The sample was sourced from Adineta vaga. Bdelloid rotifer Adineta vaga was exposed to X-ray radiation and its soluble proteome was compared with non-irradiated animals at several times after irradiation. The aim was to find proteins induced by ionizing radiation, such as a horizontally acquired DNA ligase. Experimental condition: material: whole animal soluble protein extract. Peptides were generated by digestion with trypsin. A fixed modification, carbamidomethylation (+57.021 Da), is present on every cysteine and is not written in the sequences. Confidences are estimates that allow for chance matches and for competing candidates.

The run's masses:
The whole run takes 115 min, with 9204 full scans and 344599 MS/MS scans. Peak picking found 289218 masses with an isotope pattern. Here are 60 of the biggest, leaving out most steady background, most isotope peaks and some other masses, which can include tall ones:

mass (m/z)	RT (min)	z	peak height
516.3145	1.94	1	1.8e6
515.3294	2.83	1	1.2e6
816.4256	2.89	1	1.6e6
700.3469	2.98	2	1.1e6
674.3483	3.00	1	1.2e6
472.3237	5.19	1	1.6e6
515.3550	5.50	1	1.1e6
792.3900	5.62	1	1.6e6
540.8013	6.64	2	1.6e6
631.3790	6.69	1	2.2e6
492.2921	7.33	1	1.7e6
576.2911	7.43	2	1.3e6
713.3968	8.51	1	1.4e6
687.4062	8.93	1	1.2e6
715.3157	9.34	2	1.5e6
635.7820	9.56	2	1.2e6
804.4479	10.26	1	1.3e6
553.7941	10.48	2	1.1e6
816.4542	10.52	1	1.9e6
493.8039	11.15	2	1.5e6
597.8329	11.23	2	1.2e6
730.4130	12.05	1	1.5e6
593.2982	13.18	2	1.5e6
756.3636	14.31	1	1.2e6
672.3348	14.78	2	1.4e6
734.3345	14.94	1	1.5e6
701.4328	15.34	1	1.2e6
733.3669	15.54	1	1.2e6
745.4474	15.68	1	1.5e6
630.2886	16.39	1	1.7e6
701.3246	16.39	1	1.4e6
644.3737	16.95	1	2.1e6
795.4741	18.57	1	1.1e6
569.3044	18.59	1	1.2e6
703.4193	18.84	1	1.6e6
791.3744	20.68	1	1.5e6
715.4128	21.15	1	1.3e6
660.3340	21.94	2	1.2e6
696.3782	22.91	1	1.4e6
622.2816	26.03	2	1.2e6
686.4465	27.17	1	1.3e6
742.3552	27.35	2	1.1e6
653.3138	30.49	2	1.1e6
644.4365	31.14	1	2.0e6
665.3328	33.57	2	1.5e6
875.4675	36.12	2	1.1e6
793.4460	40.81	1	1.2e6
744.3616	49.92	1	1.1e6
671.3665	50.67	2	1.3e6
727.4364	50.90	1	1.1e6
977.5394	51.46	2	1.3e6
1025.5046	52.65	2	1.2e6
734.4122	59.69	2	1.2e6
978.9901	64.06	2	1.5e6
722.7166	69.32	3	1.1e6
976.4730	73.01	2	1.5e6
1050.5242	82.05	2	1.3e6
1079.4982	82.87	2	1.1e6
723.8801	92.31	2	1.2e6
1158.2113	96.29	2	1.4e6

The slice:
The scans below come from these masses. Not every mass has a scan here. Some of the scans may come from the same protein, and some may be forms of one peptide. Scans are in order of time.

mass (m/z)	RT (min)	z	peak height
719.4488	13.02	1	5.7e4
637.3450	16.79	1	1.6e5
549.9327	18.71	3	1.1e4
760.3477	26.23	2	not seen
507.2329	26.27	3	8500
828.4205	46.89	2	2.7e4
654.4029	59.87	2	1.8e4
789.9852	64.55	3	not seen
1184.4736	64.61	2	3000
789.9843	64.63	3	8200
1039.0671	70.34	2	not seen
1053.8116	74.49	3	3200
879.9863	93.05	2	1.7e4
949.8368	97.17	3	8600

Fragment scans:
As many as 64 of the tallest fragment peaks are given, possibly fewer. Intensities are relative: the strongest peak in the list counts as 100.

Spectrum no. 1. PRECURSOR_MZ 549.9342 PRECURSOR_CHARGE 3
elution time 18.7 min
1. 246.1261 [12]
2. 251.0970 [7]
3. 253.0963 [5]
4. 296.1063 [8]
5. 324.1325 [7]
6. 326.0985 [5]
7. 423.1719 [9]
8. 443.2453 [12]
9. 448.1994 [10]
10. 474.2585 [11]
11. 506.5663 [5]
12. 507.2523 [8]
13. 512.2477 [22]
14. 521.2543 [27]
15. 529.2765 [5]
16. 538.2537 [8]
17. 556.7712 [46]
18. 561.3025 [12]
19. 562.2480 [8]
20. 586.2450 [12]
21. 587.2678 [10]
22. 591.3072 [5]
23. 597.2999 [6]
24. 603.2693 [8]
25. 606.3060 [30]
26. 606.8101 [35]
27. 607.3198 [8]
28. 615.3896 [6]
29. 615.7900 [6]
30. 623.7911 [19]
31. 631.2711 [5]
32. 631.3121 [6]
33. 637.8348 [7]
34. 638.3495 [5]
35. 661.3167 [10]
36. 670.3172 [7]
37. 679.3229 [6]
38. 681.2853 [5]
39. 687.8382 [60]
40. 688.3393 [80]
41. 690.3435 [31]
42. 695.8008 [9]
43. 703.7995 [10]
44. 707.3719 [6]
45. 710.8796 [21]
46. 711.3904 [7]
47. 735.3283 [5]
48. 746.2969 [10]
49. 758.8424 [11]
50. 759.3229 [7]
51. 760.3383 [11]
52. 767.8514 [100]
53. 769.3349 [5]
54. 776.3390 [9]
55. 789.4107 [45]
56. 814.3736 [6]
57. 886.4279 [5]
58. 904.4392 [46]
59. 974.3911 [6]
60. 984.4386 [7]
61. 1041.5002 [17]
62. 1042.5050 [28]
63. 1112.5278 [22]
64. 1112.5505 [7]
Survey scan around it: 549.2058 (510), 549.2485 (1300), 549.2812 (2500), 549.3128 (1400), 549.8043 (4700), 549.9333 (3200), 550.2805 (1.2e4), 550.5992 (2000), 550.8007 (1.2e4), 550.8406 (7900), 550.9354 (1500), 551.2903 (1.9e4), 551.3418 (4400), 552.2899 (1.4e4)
Peak labels: 561.3025 y_4 | 690.3435 y_5 +E | 789.4107 y_6 +V | 904.4392 y_7 +D | 1041.5002 y_8 +H | 521.2543 y_8++ | 1112.5278 y_9 +A | 556.7712 y_9++ | 606.3060 y_10++ +V | 687.8382 y_11++ +Y | 767.8514 y_12++ +C | 886.4279 y_7-H2O | 512.2477 y_8-H2O++ | 597.2999 y_10-H2O++ | 679.3229 y_11-NH3++ | 758.8424 y_12-H2O++ | 246.1261 a_2 | 324.1325 internal AHD | 423.1719 internal CYV | 606.8101 y_10++ isotope | 688.3393 y_11++ isotope
Possible identities:
1. LCYVAHDVEEERK - almost certain

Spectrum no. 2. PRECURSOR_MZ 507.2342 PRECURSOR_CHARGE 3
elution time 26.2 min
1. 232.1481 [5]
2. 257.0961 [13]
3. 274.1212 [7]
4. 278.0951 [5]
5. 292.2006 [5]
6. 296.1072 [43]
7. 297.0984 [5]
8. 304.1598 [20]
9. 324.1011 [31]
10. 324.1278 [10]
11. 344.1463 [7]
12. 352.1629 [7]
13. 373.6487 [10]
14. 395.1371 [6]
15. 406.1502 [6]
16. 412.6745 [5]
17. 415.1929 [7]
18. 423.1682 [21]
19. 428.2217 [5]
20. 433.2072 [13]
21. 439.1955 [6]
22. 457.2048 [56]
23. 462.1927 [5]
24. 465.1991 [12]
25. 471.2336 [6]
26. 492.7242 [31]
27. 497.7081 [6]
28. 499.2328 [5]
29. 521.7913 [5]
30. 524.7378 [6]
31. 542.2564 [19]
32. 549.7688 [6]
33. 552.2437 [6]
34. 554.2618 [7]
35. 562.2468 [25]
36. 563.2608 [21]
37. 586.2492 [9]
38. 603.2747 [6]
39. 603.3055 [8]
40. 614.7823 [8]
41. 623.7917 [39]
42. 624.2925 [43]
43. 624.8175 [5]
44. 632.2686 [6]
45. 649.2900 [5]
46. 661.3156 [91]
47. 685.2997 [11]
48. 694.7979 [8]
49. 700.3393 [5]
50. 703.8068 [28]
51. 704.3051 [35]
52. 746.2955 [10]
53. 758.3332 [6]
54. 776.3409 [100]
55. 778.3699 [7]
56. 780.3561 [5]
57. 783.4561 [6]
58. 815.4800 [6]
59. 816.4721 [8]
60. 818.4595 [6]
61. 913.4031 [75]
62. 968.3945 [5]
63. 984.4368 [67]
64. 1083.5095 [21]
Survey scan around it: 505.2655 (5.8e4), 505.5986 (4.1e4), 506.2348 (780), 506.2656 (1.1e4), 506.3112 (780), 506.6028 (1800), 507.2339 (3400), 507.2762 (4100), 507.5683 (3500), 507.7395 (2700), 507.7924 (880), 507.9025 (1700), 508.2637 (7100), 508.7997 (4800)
Relative to scan 1, this peptide measures about 128.10 Da lighter. Shifted by that mass: scan 1's y_4 to 433.2072 (y_3 here), y_5 to 562.2468 (y_4 here), y_6 to 661.3156 (y_5 here), y_7 to 776.3409 (y_6 here), y_8 to 913.4031 (y_7 here).
Peak labels: 304.1598 y_2 +ER | 433.2072 y_3 +E | 562.2468 y_4 +E | 661.3156 y_5 +V | 776.3409 y_6 +D | 913.4031 y_7 +H | 457.2048 y_7++ | 984.4368 y_8 +A | 492.7242 y_8++ | 1083.5095 y_9 +V | 542.2564 y_9++ | 623.7917 y_10++ +Y | 703.8068 y_11++ +C | 274.1212 b_2 +LC | 415.1929 y_3-H2O | 758.3332 y_6-H2O | 614.7823 y_10-H2O++ | 694.7979 y_11-H2O++ | 296.1072 internal CY-CO | 324.1011 internal CY | 324.1278 internal AHD | 344.1463 internal DVE | 352.1629 internal HDV | 423.1682 internal CYV | 471.2336 internal YVAH | 624.2925 y_10++ isotope | 704.3051 y_11++ isotope
Possible identities:
1. LCYVAHDVEEER - almost certain

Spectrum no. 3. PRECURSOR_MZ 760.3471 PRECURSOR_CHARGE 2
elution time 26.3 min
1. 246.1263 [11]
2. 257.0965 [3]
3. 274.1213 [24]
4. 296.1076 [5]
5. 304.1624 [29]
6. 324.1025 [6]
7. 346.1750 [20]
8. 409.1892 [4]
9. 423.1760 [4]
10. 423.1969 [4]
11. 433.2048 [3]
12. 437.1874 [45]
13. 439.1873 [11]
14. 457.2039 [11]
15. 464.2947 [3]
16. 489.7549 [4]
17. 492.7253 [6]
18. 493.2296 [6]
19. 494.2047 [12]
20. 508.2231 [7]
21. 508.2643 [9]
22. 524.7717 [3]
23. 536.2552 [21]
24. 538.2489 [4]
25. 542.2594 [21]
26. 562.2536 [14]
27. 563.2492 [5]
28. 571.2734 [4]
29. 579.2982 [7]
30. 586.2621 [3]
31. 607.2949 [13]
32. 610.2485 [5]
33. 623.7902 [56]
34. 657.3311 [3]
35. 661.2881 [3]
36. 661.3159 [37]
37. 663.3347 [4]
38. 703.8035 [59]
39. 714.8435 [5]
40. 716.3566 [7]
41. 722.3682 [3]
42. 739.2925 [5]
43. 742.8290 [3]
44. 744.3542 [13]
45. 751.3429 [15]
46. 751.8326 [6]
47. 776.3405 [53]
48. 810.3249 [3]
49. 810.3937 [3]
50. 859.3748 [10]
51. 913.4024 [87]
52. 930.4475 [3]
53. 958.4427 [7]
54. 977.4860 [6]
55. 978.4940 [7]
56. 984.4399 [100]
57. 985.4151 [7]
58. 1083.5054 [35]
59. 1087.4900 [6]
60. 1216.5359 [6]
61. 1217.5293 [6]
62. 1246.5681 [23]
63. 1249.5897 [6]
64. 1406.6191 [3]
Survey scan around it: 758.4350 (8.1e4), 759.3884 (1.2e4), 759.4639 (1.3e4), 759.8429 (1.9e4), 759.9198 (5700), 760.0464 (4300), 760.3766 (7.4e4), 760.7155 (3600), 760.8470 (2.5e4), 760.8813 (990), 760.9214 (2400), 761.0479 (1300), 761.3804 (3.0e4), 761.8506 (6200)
The same neutral mass as scan 2, in a different charge state and at about the same time. Recurring here: that scan's y_7, y_7++, y_8, y_8++, y_9, y_9++, y_10++ and y_11++.
Peak labels: 304.1624 y_2 +ER | 433.2048 y_3 +E | 562.2536 y_4 +E | 661.3159 y_5 +V | 776.3405 y_6 +D | 913.4024 y_7 +H | 457.2039 y_7++ | 984.4399 y_8 +A | 492.7253 y_8++ | 1083.5054 y_9 +V | 542.2594 y_9++ | 1246.5681 y_10 +Y | 623.7902 y_10++ | 1406.6191 y_11 +C | 703.8035 y_11++ | 274.1213 b_2 +LC | 437.1874 b_3 +Y | 536.2552 b_4 +V | 607.2949 b_5 +A | 744.3542 b_6 +H | 859.3748 b_7 +D | 958.4427 b_8 +V | 1087.4900 b_9 +E | 1216.5359 b_10 +E | 246.1263 a_2 | 409.1892 a_3 | 579.2982 a_5 | 716.3566 a_6 | 930.4475 a_8 | 751.3429 parent-H2O++ | 751.8326 parent-NH3++ | 296.1076 internal CY-CO | 324.1025 internal CY | 423.1969 internal VAHD | 494.2047 internal CYVA | 493.2296 y_8++ isotope | 1217.5293 b_10 isotope
Possible identities:
1. LCYVAHDVEEER - almost certain

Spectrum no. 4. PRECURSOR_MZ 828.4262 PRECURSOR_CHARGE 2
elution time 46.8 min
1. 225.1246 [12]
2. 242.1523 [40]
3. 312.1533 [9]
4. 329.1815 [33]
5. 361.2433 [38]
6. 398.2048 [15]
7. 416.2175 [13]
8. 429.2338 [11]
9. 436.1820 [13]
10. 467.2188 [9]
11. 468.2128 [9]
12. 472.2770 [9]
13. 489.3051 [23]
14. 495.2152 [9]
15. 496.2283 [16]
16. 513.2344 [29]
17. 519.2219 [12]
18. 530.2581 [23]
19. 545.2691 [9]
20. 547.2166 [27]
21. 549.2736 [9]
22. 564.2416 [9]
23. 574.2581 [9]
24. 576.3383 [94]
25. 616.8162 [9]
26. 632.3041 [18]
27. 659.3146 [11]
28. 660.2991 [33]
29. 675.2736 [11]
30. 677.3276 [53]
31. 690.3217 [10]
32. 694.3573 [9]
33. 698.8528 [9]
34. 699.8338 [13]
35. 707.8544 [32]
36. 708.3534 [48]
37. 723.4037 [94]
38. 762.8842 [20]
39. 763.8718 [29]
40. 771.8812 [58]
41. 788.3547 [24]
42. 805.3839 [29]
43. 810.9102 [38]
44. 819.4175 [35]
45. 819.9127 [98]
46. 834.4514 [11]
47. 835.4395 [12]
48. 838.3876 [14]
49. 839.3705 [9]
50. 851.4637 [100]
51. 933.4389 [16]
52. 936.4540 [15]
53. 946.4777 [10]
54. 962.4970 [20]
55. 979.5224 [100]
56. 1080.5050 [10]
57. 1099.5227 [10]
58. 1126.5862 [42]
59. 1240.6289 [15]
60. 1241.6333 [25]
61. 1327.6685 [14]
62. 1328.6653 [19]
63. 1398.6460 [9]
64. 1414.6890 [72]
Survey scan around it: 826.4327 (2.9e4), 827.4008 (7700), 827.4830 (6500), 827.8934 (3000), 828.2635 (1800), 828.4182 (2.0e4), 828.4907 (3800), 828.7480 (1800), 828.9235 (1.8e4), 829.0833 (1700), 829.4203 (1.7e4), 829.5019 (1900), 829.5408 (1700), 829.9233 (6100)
Peak labels: 361.2433 y_3 +TIK | 489.3051 y_4 +Q | 576.3383 y_5 +S | 723.4037 y_6 +F | 851.4637 y_7 +Q | 979.5224 y_8 +Q | 1126.5862 y_9 +F | 1240.6289 y_10 +N | 1327.6685 y_11 +S | 1414.6890 y_12 +S | 707.8544 y_12++ | 771.8812 y_13++ +Q | 242.1523 b_2 +LQ | 329.1815 b_3 +S | 416.2175 b_4 +S | 530.2581 b_5 +N | 677.3276 b_6 +F | 805.3839 b_7 +Q | 933.4389 b_8 +Q | 1080.5050 b_9 +F | 472.2770 y_4-NH3 | 834.4514 y_7-NH3 | 962.4970 y_8-NH3 | 698.8528 y_12-H2O++ | 762.8842 y_13-H2O++ | 225.1246 b_2-NH3 | 312.1533 b_3-NH3 | 398.2048 b_4-H2O | 513.2344 b_5-NH3 | 659.3146 b_6-H2O | 660.2991 b_6-NH3 | 788.3547 b_7-NH3 | 819.4175 parent-H2O++ | 819.9127 parent-NH3++ | 436.1820 internal SSNF | 708.3534 y_12++ isotope | 1328.6653 y_11 isotope
Possible identities:
1. LQSSNFQQFSQTIK - almost certain

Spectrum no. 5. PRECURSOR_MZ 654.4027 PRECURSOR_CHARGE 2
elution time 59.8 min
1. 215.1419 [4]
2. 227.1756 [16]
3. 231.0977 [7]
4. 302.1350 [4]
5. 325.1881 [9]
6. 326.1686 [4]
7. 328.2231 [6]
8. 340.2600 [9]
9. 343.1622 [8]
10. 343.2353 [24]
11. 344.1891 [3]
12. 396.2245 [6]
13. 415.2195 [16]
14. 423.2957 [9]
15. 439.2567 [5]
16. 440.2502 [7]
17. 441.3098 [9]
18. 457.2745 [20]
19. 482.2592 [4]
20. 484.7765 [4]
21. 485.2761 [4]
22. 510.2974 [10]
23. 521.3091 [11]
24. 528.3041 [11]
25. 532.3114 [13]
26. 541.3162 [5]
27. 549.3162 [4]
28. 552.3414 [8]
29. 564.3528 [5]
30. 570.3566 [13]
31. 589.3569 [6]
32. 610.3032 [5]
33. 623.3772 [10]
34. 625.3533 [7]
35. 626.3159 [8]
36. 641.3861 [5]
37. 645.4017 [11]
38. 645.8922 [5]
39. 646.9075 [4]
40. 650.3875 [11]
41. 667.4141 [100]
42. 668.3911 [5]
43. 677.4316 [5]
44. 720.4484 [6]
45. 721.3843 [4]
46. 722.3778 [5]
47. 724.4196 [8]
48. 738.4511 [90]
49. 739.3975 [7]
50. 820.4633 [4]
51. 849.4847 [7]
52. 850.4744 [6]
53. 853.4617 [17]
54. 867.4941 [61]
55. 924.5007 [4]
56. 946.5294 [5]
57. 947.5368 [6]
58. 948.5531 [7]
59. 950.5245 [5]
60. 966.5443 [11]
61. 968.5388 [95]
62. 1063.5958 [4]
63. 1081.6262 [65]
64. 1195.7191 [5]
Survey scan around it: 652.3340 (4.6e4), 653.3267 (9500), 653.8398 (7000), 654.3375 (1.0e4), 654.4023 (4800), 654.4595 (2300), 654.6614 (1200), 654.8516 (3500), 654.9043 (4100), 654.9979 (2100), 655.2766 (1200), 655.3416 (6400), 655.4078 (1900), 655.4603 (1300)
Peak labels: 343.2353 y_3 +PVK | 457.2745 y_4 +N | 667.4141 y_6 +PL | 867.4941 y_8 +EA | 968.5388 y_9 +T | 484.7765 y_9++ | 1081.6262 y_10 +L | 541.3162 y_10++ | 227.1756 b_2 +IL | 340.2600 b_3 +L | 441.3098 b_4 +T | 570.3566 b_5 +E | 641.3861 b_6 +A | 738.4511 b_7 +P | 440.2502 y_4-NH3 | 650.3875 y_6-NH3 | 849.4847 y_8-H2O | 850.4744 y_8-NH3 | 950.5245 y_9-H2O | 532.3114 y_10-H2O++ | 423.2957 b_4-H2O | 552.3414 b_5-H2O | 623.3772 b_6-H2O | 948.5531 b_9-NH3 | 645.4017 parent-H2O++ | 645.8922 parent-NH3++ | 231.0977 internal TE | 302.1350 internal TEA | 325.1881 internal PLN | 328.2231 internal LLT | 396.2245 internal APLN | 415.2195 internal LTEA | 521.3091 internal PLNPV | 485.2761 y_9++ isotope
Possible identities:
1. ILLTEAPLNPVK - almost certain

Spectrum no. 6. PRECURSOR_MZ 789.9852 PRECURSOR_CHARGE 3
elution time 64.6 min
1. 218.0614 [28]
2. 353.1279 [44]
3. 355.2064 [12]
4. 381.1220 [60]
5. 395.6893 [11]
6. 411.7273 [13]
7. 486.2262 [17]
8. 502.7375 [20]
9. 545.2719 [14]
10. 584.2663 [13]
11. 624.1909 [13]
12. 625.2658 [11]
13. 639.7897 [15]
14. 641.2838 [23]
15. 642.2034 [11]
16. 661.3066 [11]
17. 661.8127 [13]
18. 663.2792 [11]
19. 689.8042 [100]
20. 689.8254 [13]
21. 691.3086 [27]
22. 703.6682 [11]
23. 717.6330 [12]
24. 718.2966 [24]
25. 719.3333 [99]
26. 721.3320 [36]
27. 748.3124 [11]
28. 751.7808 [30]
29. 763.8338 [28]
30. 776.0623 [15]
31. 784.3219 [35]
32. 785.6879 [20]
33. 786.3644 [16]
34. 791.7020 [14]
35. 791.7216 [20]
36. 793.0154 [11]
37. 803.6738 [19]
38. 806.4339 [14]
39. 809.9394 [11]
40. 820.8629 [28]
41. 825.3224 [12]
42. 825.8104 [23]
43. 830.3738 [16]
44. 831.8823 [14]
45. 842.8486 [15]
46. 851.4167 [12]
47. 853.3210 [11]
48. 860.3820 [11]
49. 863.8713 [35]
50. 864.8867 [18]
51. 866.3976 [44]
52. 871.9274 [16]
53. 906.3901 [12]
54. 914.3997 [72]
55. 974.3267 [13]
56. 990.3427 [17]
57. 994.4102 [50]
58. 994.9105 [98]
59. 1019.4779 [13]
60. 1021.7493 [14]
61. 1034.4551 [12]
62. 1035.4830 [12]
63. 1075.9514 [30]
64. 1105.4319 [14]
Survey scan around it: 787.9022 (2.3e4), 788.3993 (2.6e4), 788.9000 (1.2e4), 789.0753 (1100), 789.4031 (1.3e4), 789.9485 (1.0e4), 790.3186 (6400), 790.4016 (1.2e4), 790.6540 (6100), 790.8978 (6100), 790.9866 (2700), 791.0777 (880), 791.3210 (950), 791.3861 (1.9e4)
Peak labels: 719.3333 y_6 | 866.3976 y_7 +F | 641.2838 y_10++ +DYH | 689.8042 y_11++ +P | 863.8713 y_14++ +SNF | 914.3997 y_15++ +T | 994.4102 y_16++ +C | 663.2792 y_16+++ | 1075.9514 y_17++ +Y | 717.6330 y_17+++ | 218.0614 b_2 +CG | 381.1220 b_3 +Y | 642.2034 b_5 +CT | 990.3427 b_8 +SNF | 751.7808 b_12++ | 825.3224 b_13++ +F | 624.1909 b_5-H2O | 353.1279 a_3 | 784.3219 parent-NH3+++ | 994.9105 y_16++ isotope
Possible identities:
1. CGYCTSNFPDYHFPCMVGR - highly likely

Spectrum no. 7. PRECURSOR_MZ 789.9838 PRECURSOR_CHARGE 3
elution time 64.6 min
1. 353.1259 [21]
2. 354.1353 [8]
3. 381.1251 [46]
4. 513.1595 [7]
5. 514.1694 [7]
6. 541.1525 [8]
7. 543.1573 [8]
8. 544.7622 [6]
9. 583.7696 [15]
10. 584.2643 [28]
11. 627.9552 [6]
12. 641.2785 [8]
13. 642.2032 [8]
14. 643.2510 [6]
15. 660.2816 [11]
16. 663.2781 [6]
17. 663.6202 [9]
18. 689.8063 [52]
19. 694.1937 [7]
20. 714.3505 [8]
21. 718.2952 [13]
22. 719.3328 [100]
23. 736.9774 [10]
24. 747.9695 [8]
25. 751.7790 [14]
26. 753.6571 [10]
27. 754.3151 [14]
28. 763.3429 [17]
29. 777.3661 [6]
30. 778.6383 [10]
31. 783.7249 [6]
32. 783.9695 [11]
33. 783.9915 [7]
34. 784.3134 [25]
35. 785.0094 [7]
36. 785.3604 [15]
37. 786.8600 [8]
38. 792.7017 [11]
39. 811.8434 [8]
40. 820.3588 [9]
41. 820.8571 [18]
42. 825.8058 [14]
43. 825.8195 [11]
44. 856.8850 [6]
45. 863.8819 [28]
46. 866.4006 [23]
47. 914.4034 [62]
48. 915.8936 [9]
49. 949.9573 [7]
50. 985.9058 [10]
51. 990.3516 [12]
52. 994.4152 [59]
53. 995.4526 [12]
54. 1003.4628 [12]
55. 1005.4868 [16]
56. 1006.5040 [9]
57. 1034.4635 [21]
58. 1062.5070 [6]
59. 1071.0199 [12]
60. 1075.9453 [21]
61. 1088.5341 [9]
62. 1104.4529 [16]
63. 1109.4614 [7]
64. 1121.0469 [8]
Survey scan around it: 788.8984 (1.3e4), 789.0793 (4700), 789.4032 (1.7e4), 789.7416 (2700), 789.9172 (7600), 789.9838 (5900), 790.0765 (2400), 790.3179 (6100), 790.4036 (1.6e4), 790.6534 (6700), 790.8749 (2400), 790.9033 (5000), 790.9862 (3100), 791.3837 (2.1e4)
The same precursor as scan 6 and at about the same time. The peaks in common include that scan's y_7, y_10++, y_11++, y_14++, y_15++, y_16++, y_16+++ and y_17++.
Peak labels: 719.3328 y_6 | 866.4006 y_7 +F | 1003.4628 y_8 +H | 583.7696 y_9++ +Y | 641.2785 y_10++ +D | 689.8063 y_11++ +P | 763.3429 y_12++ +F | 820.3588 y_13++ +N | 863.8819 y_14++ +S | 914.4034 y_15++ +T | 994.4152 y_16++ +C | 663.2781 y_16+++ | 1075.9453 y_17++ +Y | 1104.4529 y_18++ +G | 381.1251 b_3 +CGY | 541.1525 b_4 +C | 642.2032 b_5 +T | 990.3516 b_8 +SNF | 751.7790 b_12++ | 811.8434 y_13-NH3++ | 985.9058 y_16-NH3++ | 353.1259 a_3 | 513.1595 a_4 | 783.9915 parent-H2O+++ | 784.3134 parent-NH3+++ | 660.2816 internal PDYHF | 820.8571 y_13++ isotope
Possible identities:
1. CGYCTSNFPDYHFPCMVGR - almost certain

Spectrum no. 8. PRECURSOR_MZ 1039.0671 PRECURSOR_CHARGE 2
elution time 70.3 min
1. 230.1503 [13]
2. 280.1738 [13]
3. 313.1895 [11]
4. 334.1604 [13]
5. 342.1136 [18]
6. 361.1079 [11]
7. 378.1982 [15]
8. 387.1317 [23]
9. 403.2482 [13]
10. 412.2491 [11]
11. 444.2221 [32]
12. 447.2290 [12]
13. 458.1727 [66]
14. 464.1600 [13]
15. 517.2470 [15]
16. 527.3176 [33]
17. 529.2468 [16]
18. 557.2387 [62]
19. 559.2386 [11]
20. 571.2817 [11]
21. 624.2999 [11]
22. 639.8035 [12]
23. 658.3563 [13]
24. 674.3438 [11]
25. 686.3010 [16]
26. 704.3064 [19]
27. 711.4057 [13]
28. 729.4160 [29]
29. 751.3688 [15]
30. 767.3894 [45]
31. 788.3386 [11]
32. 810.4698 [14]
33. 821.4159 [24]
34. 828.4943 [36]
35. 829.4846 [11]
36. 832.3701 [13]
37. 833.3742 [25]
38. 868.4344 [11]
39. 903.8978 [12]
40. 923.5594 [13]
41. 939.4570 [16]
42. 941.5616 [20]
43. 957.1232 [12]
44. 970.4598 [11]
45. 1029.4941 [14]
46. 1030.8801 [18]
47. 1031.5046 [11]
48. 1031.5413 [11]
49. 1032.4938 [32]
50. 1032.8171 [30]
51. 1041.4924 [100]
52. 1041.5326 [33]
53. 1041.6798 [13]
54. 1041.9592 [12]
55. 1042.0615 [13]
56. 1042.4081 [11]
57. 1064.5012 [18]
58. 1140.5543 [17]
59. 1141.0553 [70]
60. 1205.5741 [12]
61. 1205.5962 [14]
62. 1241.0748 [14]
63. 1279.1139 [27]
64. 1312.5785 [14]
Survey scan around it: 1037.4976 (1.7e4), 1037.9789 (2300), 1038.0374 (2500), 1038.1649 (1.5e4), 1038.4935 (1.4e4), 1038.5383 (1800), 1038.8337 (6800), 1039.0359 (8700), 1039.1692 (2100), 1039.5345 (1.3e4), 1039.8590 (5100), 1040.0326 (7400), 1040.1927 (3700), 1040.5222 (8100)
Peak labels: 444.2221 y_4 | 658.3563 y_6 +TL | 821.4159 y_7 +Y | 527.3176 b_5 | 729.4160 b_7 +TT | 828.4943 b_8 +V | 941.5616 b_9 +L | 767.3894 y_14-NH3++ | 711.4057 b_7-H2O | 810.4698 b_8-H2O | 923.5594 b_9-H2O
Possible identities:
1. KLAVDTTVLVESYTLPDGR - highly likely

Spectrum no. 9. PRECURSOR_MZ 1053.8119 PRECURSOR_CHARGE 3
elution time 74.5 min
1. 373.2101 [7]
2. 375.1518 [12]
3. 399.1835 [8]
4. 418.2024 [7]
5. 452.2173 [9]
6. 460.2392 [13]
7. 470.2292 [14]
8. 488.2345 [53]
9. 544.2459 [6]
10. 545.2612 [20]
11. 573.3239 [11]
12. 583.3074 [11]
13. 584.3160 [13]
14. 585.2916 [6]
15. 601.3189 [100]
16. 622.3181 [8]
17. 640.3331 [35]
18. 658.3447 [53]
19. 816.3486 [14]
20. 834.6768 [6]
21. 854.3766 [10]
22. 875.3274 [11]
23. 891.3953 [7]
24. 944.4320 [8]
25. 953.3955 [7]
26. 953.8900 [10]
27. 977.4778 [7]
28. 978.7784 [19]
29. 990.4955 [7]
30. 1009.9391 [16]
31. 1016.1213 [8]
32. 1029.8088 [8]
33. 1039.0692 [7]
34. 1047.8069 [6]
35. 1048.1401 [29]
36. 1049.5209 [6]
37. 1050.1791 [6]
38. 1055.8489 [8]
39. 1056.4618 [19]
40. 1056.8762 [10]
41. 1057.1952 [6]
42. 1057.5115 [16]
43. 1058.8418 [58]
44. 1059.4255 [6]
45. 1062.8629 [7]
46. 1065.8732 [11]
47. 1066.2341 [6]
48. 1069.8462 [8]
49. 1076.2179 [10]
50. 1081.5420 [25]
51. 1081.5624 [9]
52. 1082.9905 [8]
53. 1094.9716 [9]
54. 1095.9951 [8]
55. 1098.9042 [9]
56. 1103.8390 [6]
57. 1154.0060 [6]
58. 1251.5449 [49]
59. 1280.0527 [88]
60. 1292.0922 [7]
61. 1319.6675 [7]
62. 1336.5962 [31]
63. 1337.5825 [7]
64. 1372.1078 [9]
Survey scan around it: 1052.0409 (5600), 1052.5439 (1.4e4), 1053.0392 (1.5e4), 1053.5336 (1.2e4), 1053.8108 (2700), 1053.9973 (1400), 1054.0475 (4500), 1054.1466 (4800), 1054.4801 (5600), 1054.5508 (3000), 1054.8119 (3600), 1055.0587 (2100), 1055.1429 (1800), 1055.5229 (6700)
Peak labels: no ion series assigned
Possible identities: unassigned

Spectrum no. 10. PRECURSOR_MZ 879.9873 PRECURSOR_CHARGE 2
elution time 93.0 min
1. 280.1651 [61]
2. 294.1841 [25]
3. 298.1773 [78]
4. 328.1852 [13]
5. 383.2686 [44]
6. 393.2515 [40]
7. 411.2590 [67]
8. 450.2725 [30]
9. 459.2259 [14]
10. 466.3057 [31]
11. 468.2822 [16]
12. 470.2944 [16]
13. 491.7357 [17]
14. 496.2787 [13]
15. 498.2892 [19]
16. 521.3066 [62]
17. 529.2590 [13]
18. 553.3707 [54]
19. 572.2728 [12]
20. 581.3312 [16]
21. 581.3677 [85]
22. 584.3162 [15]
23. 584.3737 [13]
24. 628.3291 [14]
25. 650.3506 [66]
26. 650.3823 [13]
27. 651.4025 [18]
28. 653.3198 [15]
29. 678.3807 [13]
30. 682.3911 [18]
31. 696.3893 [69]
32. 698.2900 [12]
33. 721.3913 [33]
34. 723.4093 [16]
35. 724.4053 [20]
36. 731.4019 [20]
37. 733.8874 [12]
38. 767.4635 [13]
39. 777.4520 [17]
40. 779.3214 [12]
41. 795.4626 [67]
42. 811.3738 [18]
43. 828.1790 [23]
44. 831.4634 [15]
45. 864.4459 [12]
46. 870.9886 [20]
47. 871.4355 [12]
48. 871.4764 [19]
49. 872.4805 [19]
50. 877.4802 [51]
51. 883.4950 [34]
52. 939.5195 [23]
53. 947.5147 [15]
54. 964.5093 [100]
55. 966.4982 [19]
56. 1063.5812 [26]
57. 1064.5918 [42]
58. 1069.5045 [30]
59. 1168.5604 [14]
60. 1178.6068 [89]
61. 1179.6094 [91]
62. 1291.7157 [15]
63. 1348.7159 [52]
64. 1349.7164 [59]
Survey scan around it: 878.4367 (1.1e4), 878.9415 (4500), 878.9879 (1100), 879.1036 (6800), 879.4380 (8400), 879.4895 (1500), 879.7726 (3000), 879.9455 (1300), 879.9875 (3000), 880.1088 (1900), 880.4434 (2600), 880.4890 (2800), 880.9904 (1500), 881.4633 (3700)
Peak labels: 294.1841 y_2 +FK | 393.2515 y_3 +V | 521.3066 y_4 +Q | 650.3506 y_5 +E | 721.3913 y_6 +A | 877.4802 y_8 +GV | 964.5093 y_9 +S | 1063.5812 y_10 +V | 1178.6068 y_11 +D | 1348.7159 y_13 +GL | 731.4019 y_14++ +L | 831.4634 y_16++ +SL | 298.1773 b_3 +PSL | 411.2590 b_4 +L | 468.2822 b_5 +G | 581.3677 b_6 +L | 696.3893 b_7 +D | 795.4626 b_8 +V | 939.5195 b_10 +SG | 280.1651 b_3-H2O | 450.2725 b_5-H2O | 678.3807 b_7-H2O | 777.4520 b_8-H2O | 383.2686 a_4 | 553.3707 a_6 | 767.4635 a_8 | 870.9886 parent-H2O++ | 871.4764 parent-NH3++ | 328.1852 internal LDV | 1179.6094 y_11 isotope | 1349.7164 y_13 isotope
Possible identities:
1. PSLLGLDVSGVAEQVFK - almost certain

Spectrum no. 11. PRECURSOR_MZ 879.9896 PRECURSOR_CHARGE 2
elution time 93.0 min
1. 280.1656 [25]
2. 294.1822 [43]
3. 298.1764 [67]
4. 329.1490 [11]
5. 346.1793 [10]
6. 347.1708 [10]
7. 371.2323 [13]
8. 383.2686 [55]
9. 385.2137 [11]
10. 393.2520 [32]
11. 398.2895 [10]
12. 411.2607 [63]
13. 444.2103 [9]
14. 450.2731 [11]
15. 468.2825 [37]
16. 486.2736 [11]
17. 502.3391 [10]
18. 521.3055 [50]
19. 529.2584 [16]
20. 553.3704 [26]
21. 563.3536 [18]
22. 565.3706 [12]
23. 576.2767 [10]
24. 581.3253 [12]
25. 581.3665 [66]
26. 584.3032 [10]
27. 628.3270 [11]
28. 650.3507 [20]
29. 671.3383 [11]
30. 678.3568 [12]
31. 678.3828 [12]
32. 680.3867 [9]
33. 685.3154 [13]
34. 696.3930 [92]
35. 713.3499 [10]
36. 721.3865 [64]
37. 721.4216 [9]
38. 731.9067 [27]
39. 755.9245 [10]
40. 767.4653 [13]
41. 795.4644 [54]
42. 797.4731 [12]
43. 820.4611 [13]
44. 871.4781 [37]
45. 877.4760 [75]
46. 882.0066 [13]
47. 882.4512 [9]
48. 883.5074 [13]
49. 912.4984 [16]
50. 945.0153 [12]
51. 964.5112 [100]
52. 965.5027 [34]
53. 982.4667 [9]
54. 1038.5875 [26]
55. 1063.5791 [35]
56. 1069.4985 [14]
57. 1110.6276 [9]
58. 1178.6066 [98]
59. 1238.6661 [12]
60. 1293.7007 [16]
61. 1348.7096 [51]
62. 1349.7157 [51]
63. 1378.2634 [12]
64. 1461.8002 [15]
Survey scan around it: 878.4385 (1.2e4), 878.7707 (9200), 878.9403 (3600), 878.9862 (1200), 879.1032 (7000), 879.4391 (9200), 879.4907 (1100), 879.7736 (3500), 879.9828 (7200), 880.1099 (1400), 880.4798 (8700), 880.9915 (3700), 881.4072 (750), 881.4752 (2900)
Same precursor as scan 10 and at about the same time. The peaks in common include that scan's y_4, y_5, y_6, y_8, y_9, y_10, y_11 and y_13.
Peak labels: 294.1822 y_2 +FK | 393.2520 y_3 +V | 521.3055 y_4 +Q | 650.3507 y_5 +E | 721.3865 y_6 +A | 820.4611 y_7 +V | 877.4760 y_8 +G | 964.5112 y_9 +S | 1063.5791 y_10 +V | 1178.6066 y_11 +D | 1348.7096 y_13 +GL | 1461.8002 y_14 +L | 298.1764 b_3 +PSL | 411.2607 b_4 +L | 468.2825 b_5 +G | 581.3665 b_6 +L | 696.3930 b_7 +D | 795.4644 b_8 +V | 1038.5875 b_11 +SGV | 1238.6661 b_13 +AE | 280.1656 b_3-H2O | 450.2731 b_5-H2O | 563.3536 b_6-H2O | 678.3828 b_7-H2O | 383.2686 a_4 | 553.3704 a_6 | 767.4653 a_8 | 871.4781 parent-NH3++ | 371.2323 internal SLLG | 1349.7157 y_13 isotope
Possible identities:
1. PSLLGLDVSGVAEQVFK - almost certain

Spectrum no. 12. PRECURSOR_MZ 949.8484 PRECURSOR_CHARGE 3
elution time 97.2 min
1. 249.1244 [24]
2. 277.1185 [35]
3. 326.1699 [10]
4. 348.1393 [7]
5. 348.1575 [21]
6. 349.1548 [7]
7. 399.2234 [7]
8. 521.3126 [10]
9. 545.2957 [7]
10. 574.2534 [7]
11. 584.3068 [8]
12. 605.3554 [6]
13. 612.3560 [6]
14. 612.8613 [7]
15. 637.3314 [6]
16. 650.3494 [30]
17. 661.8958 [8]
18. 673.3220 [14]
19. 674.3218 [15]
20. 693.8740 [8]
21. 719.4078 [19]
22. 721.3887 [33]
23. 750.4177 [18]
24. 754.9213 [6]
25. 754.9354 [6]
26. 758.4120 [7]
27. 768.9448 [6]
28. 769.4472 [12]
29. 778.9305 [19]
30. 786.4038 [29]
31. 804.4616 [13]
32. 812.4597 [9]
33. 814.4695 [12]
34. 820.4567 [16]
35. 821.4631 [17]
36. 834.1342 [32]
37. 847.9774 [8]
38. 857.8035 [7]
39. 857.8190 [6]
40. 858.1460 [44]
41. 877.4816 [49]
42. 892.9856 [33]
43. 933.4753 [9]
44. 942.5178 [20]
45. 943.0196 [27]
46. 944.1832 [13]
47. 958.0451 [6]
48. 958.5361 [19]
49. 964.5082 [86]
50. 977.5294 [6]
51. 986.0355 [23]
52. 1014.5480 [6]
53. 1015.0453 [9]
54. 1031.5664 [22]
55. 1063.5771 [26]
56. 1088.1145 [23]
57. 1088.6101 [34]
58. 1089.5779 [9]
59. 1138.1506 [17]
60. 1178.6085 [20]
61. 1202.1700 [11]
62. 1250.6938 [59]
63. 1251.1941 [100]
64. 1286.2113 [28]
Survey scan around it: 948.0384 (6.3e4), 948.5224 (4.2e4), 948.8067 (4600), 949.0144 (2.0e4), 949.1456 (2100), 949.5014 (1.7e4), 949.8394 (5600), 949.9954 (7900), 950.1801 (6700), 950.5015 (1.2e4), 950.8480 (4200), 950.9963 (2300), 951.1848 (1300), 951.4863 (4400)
Compared with scan 11, the neutral mass is about 1088.56 Da heavier. Shared peaks include that scan's y_4, y_5, y_6, y_7, y_8, y_9, y_10 and y_11.
Peak labels: 521.3126 y_4 | 650.3494 y_5 +E | 721.3887 y_6 +A | 820.4567 y_7 +V | 877.4816 y_8 +G | 964.5082 y_9 +S | 1063.5771 y_10 +V | 1178.6085 y_11 +D | 958.0451 y_18++ | 1031.5664 y_19++ +F | 1088.1145 y_20++ +L | 1202.1700 y_22++ +EV | 1250.6938 y_23++ +P | 834.1342 y_23+++ | 1286.2113 y_24++ +A | 277.1185 b_2 +FE | 348.1575 b_3 +A | 574.2534 b_5 +PE | 673.3220 b_6 +V | 786.4038 b_7 +L | 933.4753 b_8 +F | 1089.5779 b_9 +R | 545.2957 b_9++ | 637.3314 b_11++ +PS | 693.8740 b_12++ +L | 750.4177 b_13++ +L | 778.9305 b_14++ +G | 892.9856 b_16++ +LD | 942.5178 b_17++ +V | 986.0355 b_18++ +S | 1014.5480 b_19++ +G | 977.5294 b_18-NH3++ | 249.1244 a_2 | 758.4120 a_7 | 944.1832 parent-NH3+++ | 326.1699 internal PEV | 399.2234 internal LGLD | 821.4631 y_7 isotope | 943.0196 b_17++ isotope | 1015.0453 b_19++ isotope | 1088.6101 y_20++ isotope | 1251.1941 y_23++ isotope
Possible identities:
1. FEAPEVLFRPSLLGLDVSGVAEQVFK - almost certain

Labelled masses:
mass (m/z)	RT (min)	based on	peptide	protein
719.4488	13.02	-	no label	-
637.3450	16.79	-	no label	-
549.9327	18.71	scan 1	LCYVAHDVEEERK	Actin-related protein 2 (A0A813RLS7)
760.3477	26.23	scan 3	LCYVAHDVEEER	Actin-related protein 2 (A0A813RLS7)
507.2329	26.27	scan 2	LCYVAHDVEEER	Actin-related protein 2 (A0A813RLS7)
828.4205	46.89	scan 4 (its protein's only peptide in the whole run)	LQSSNFQQFSQTIK	Uncharacterized protein (A0A814BDL5) (rests on one peptide)
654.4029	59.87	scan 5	ILLTEAPLNPVK	Actin-related protein 2 (A0A813RLS7)
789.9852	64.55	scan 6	CGYCTSNFPDYHFPCMVGR	Actin-related protein 2 (A0A813RLS7)
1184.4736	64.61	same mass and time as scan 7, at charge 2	CGYCTSNFPDYHFPCMVGR	Actin-related protein 2 (A0A813RLS7)
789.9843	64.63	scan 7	CGYCTSNFPDYHFPCMVGR	Actin-related protein 2 (A0A813RLS7)
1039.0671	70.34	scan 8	KLAVDTTVLVESYTLPDGR	Actin-related protein 2 (A0A813RLS7)
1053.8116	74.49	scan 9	no label	-
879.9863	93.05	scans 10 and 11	PSLLGLDVSGVAEQVFK	Actin-related protein 2 (A0A813RLS7)
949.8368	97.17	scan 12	FEAPEVLFRPSLLGLDVSGVAEQVFK	Actin-related protein 2 (A0A813RLS7)

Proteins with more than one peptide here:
- Scans 1, 2, 3, 5, 6, 7, 8, 10, 11 and 12: 7 peptides of Actin-related protein 2 (EDS130_LOCUS3919, A0A813RLS7, Adineta ricciae). These scans cover residues 20-38, 107-118, 220-250 and 259-284 of its 955 residues.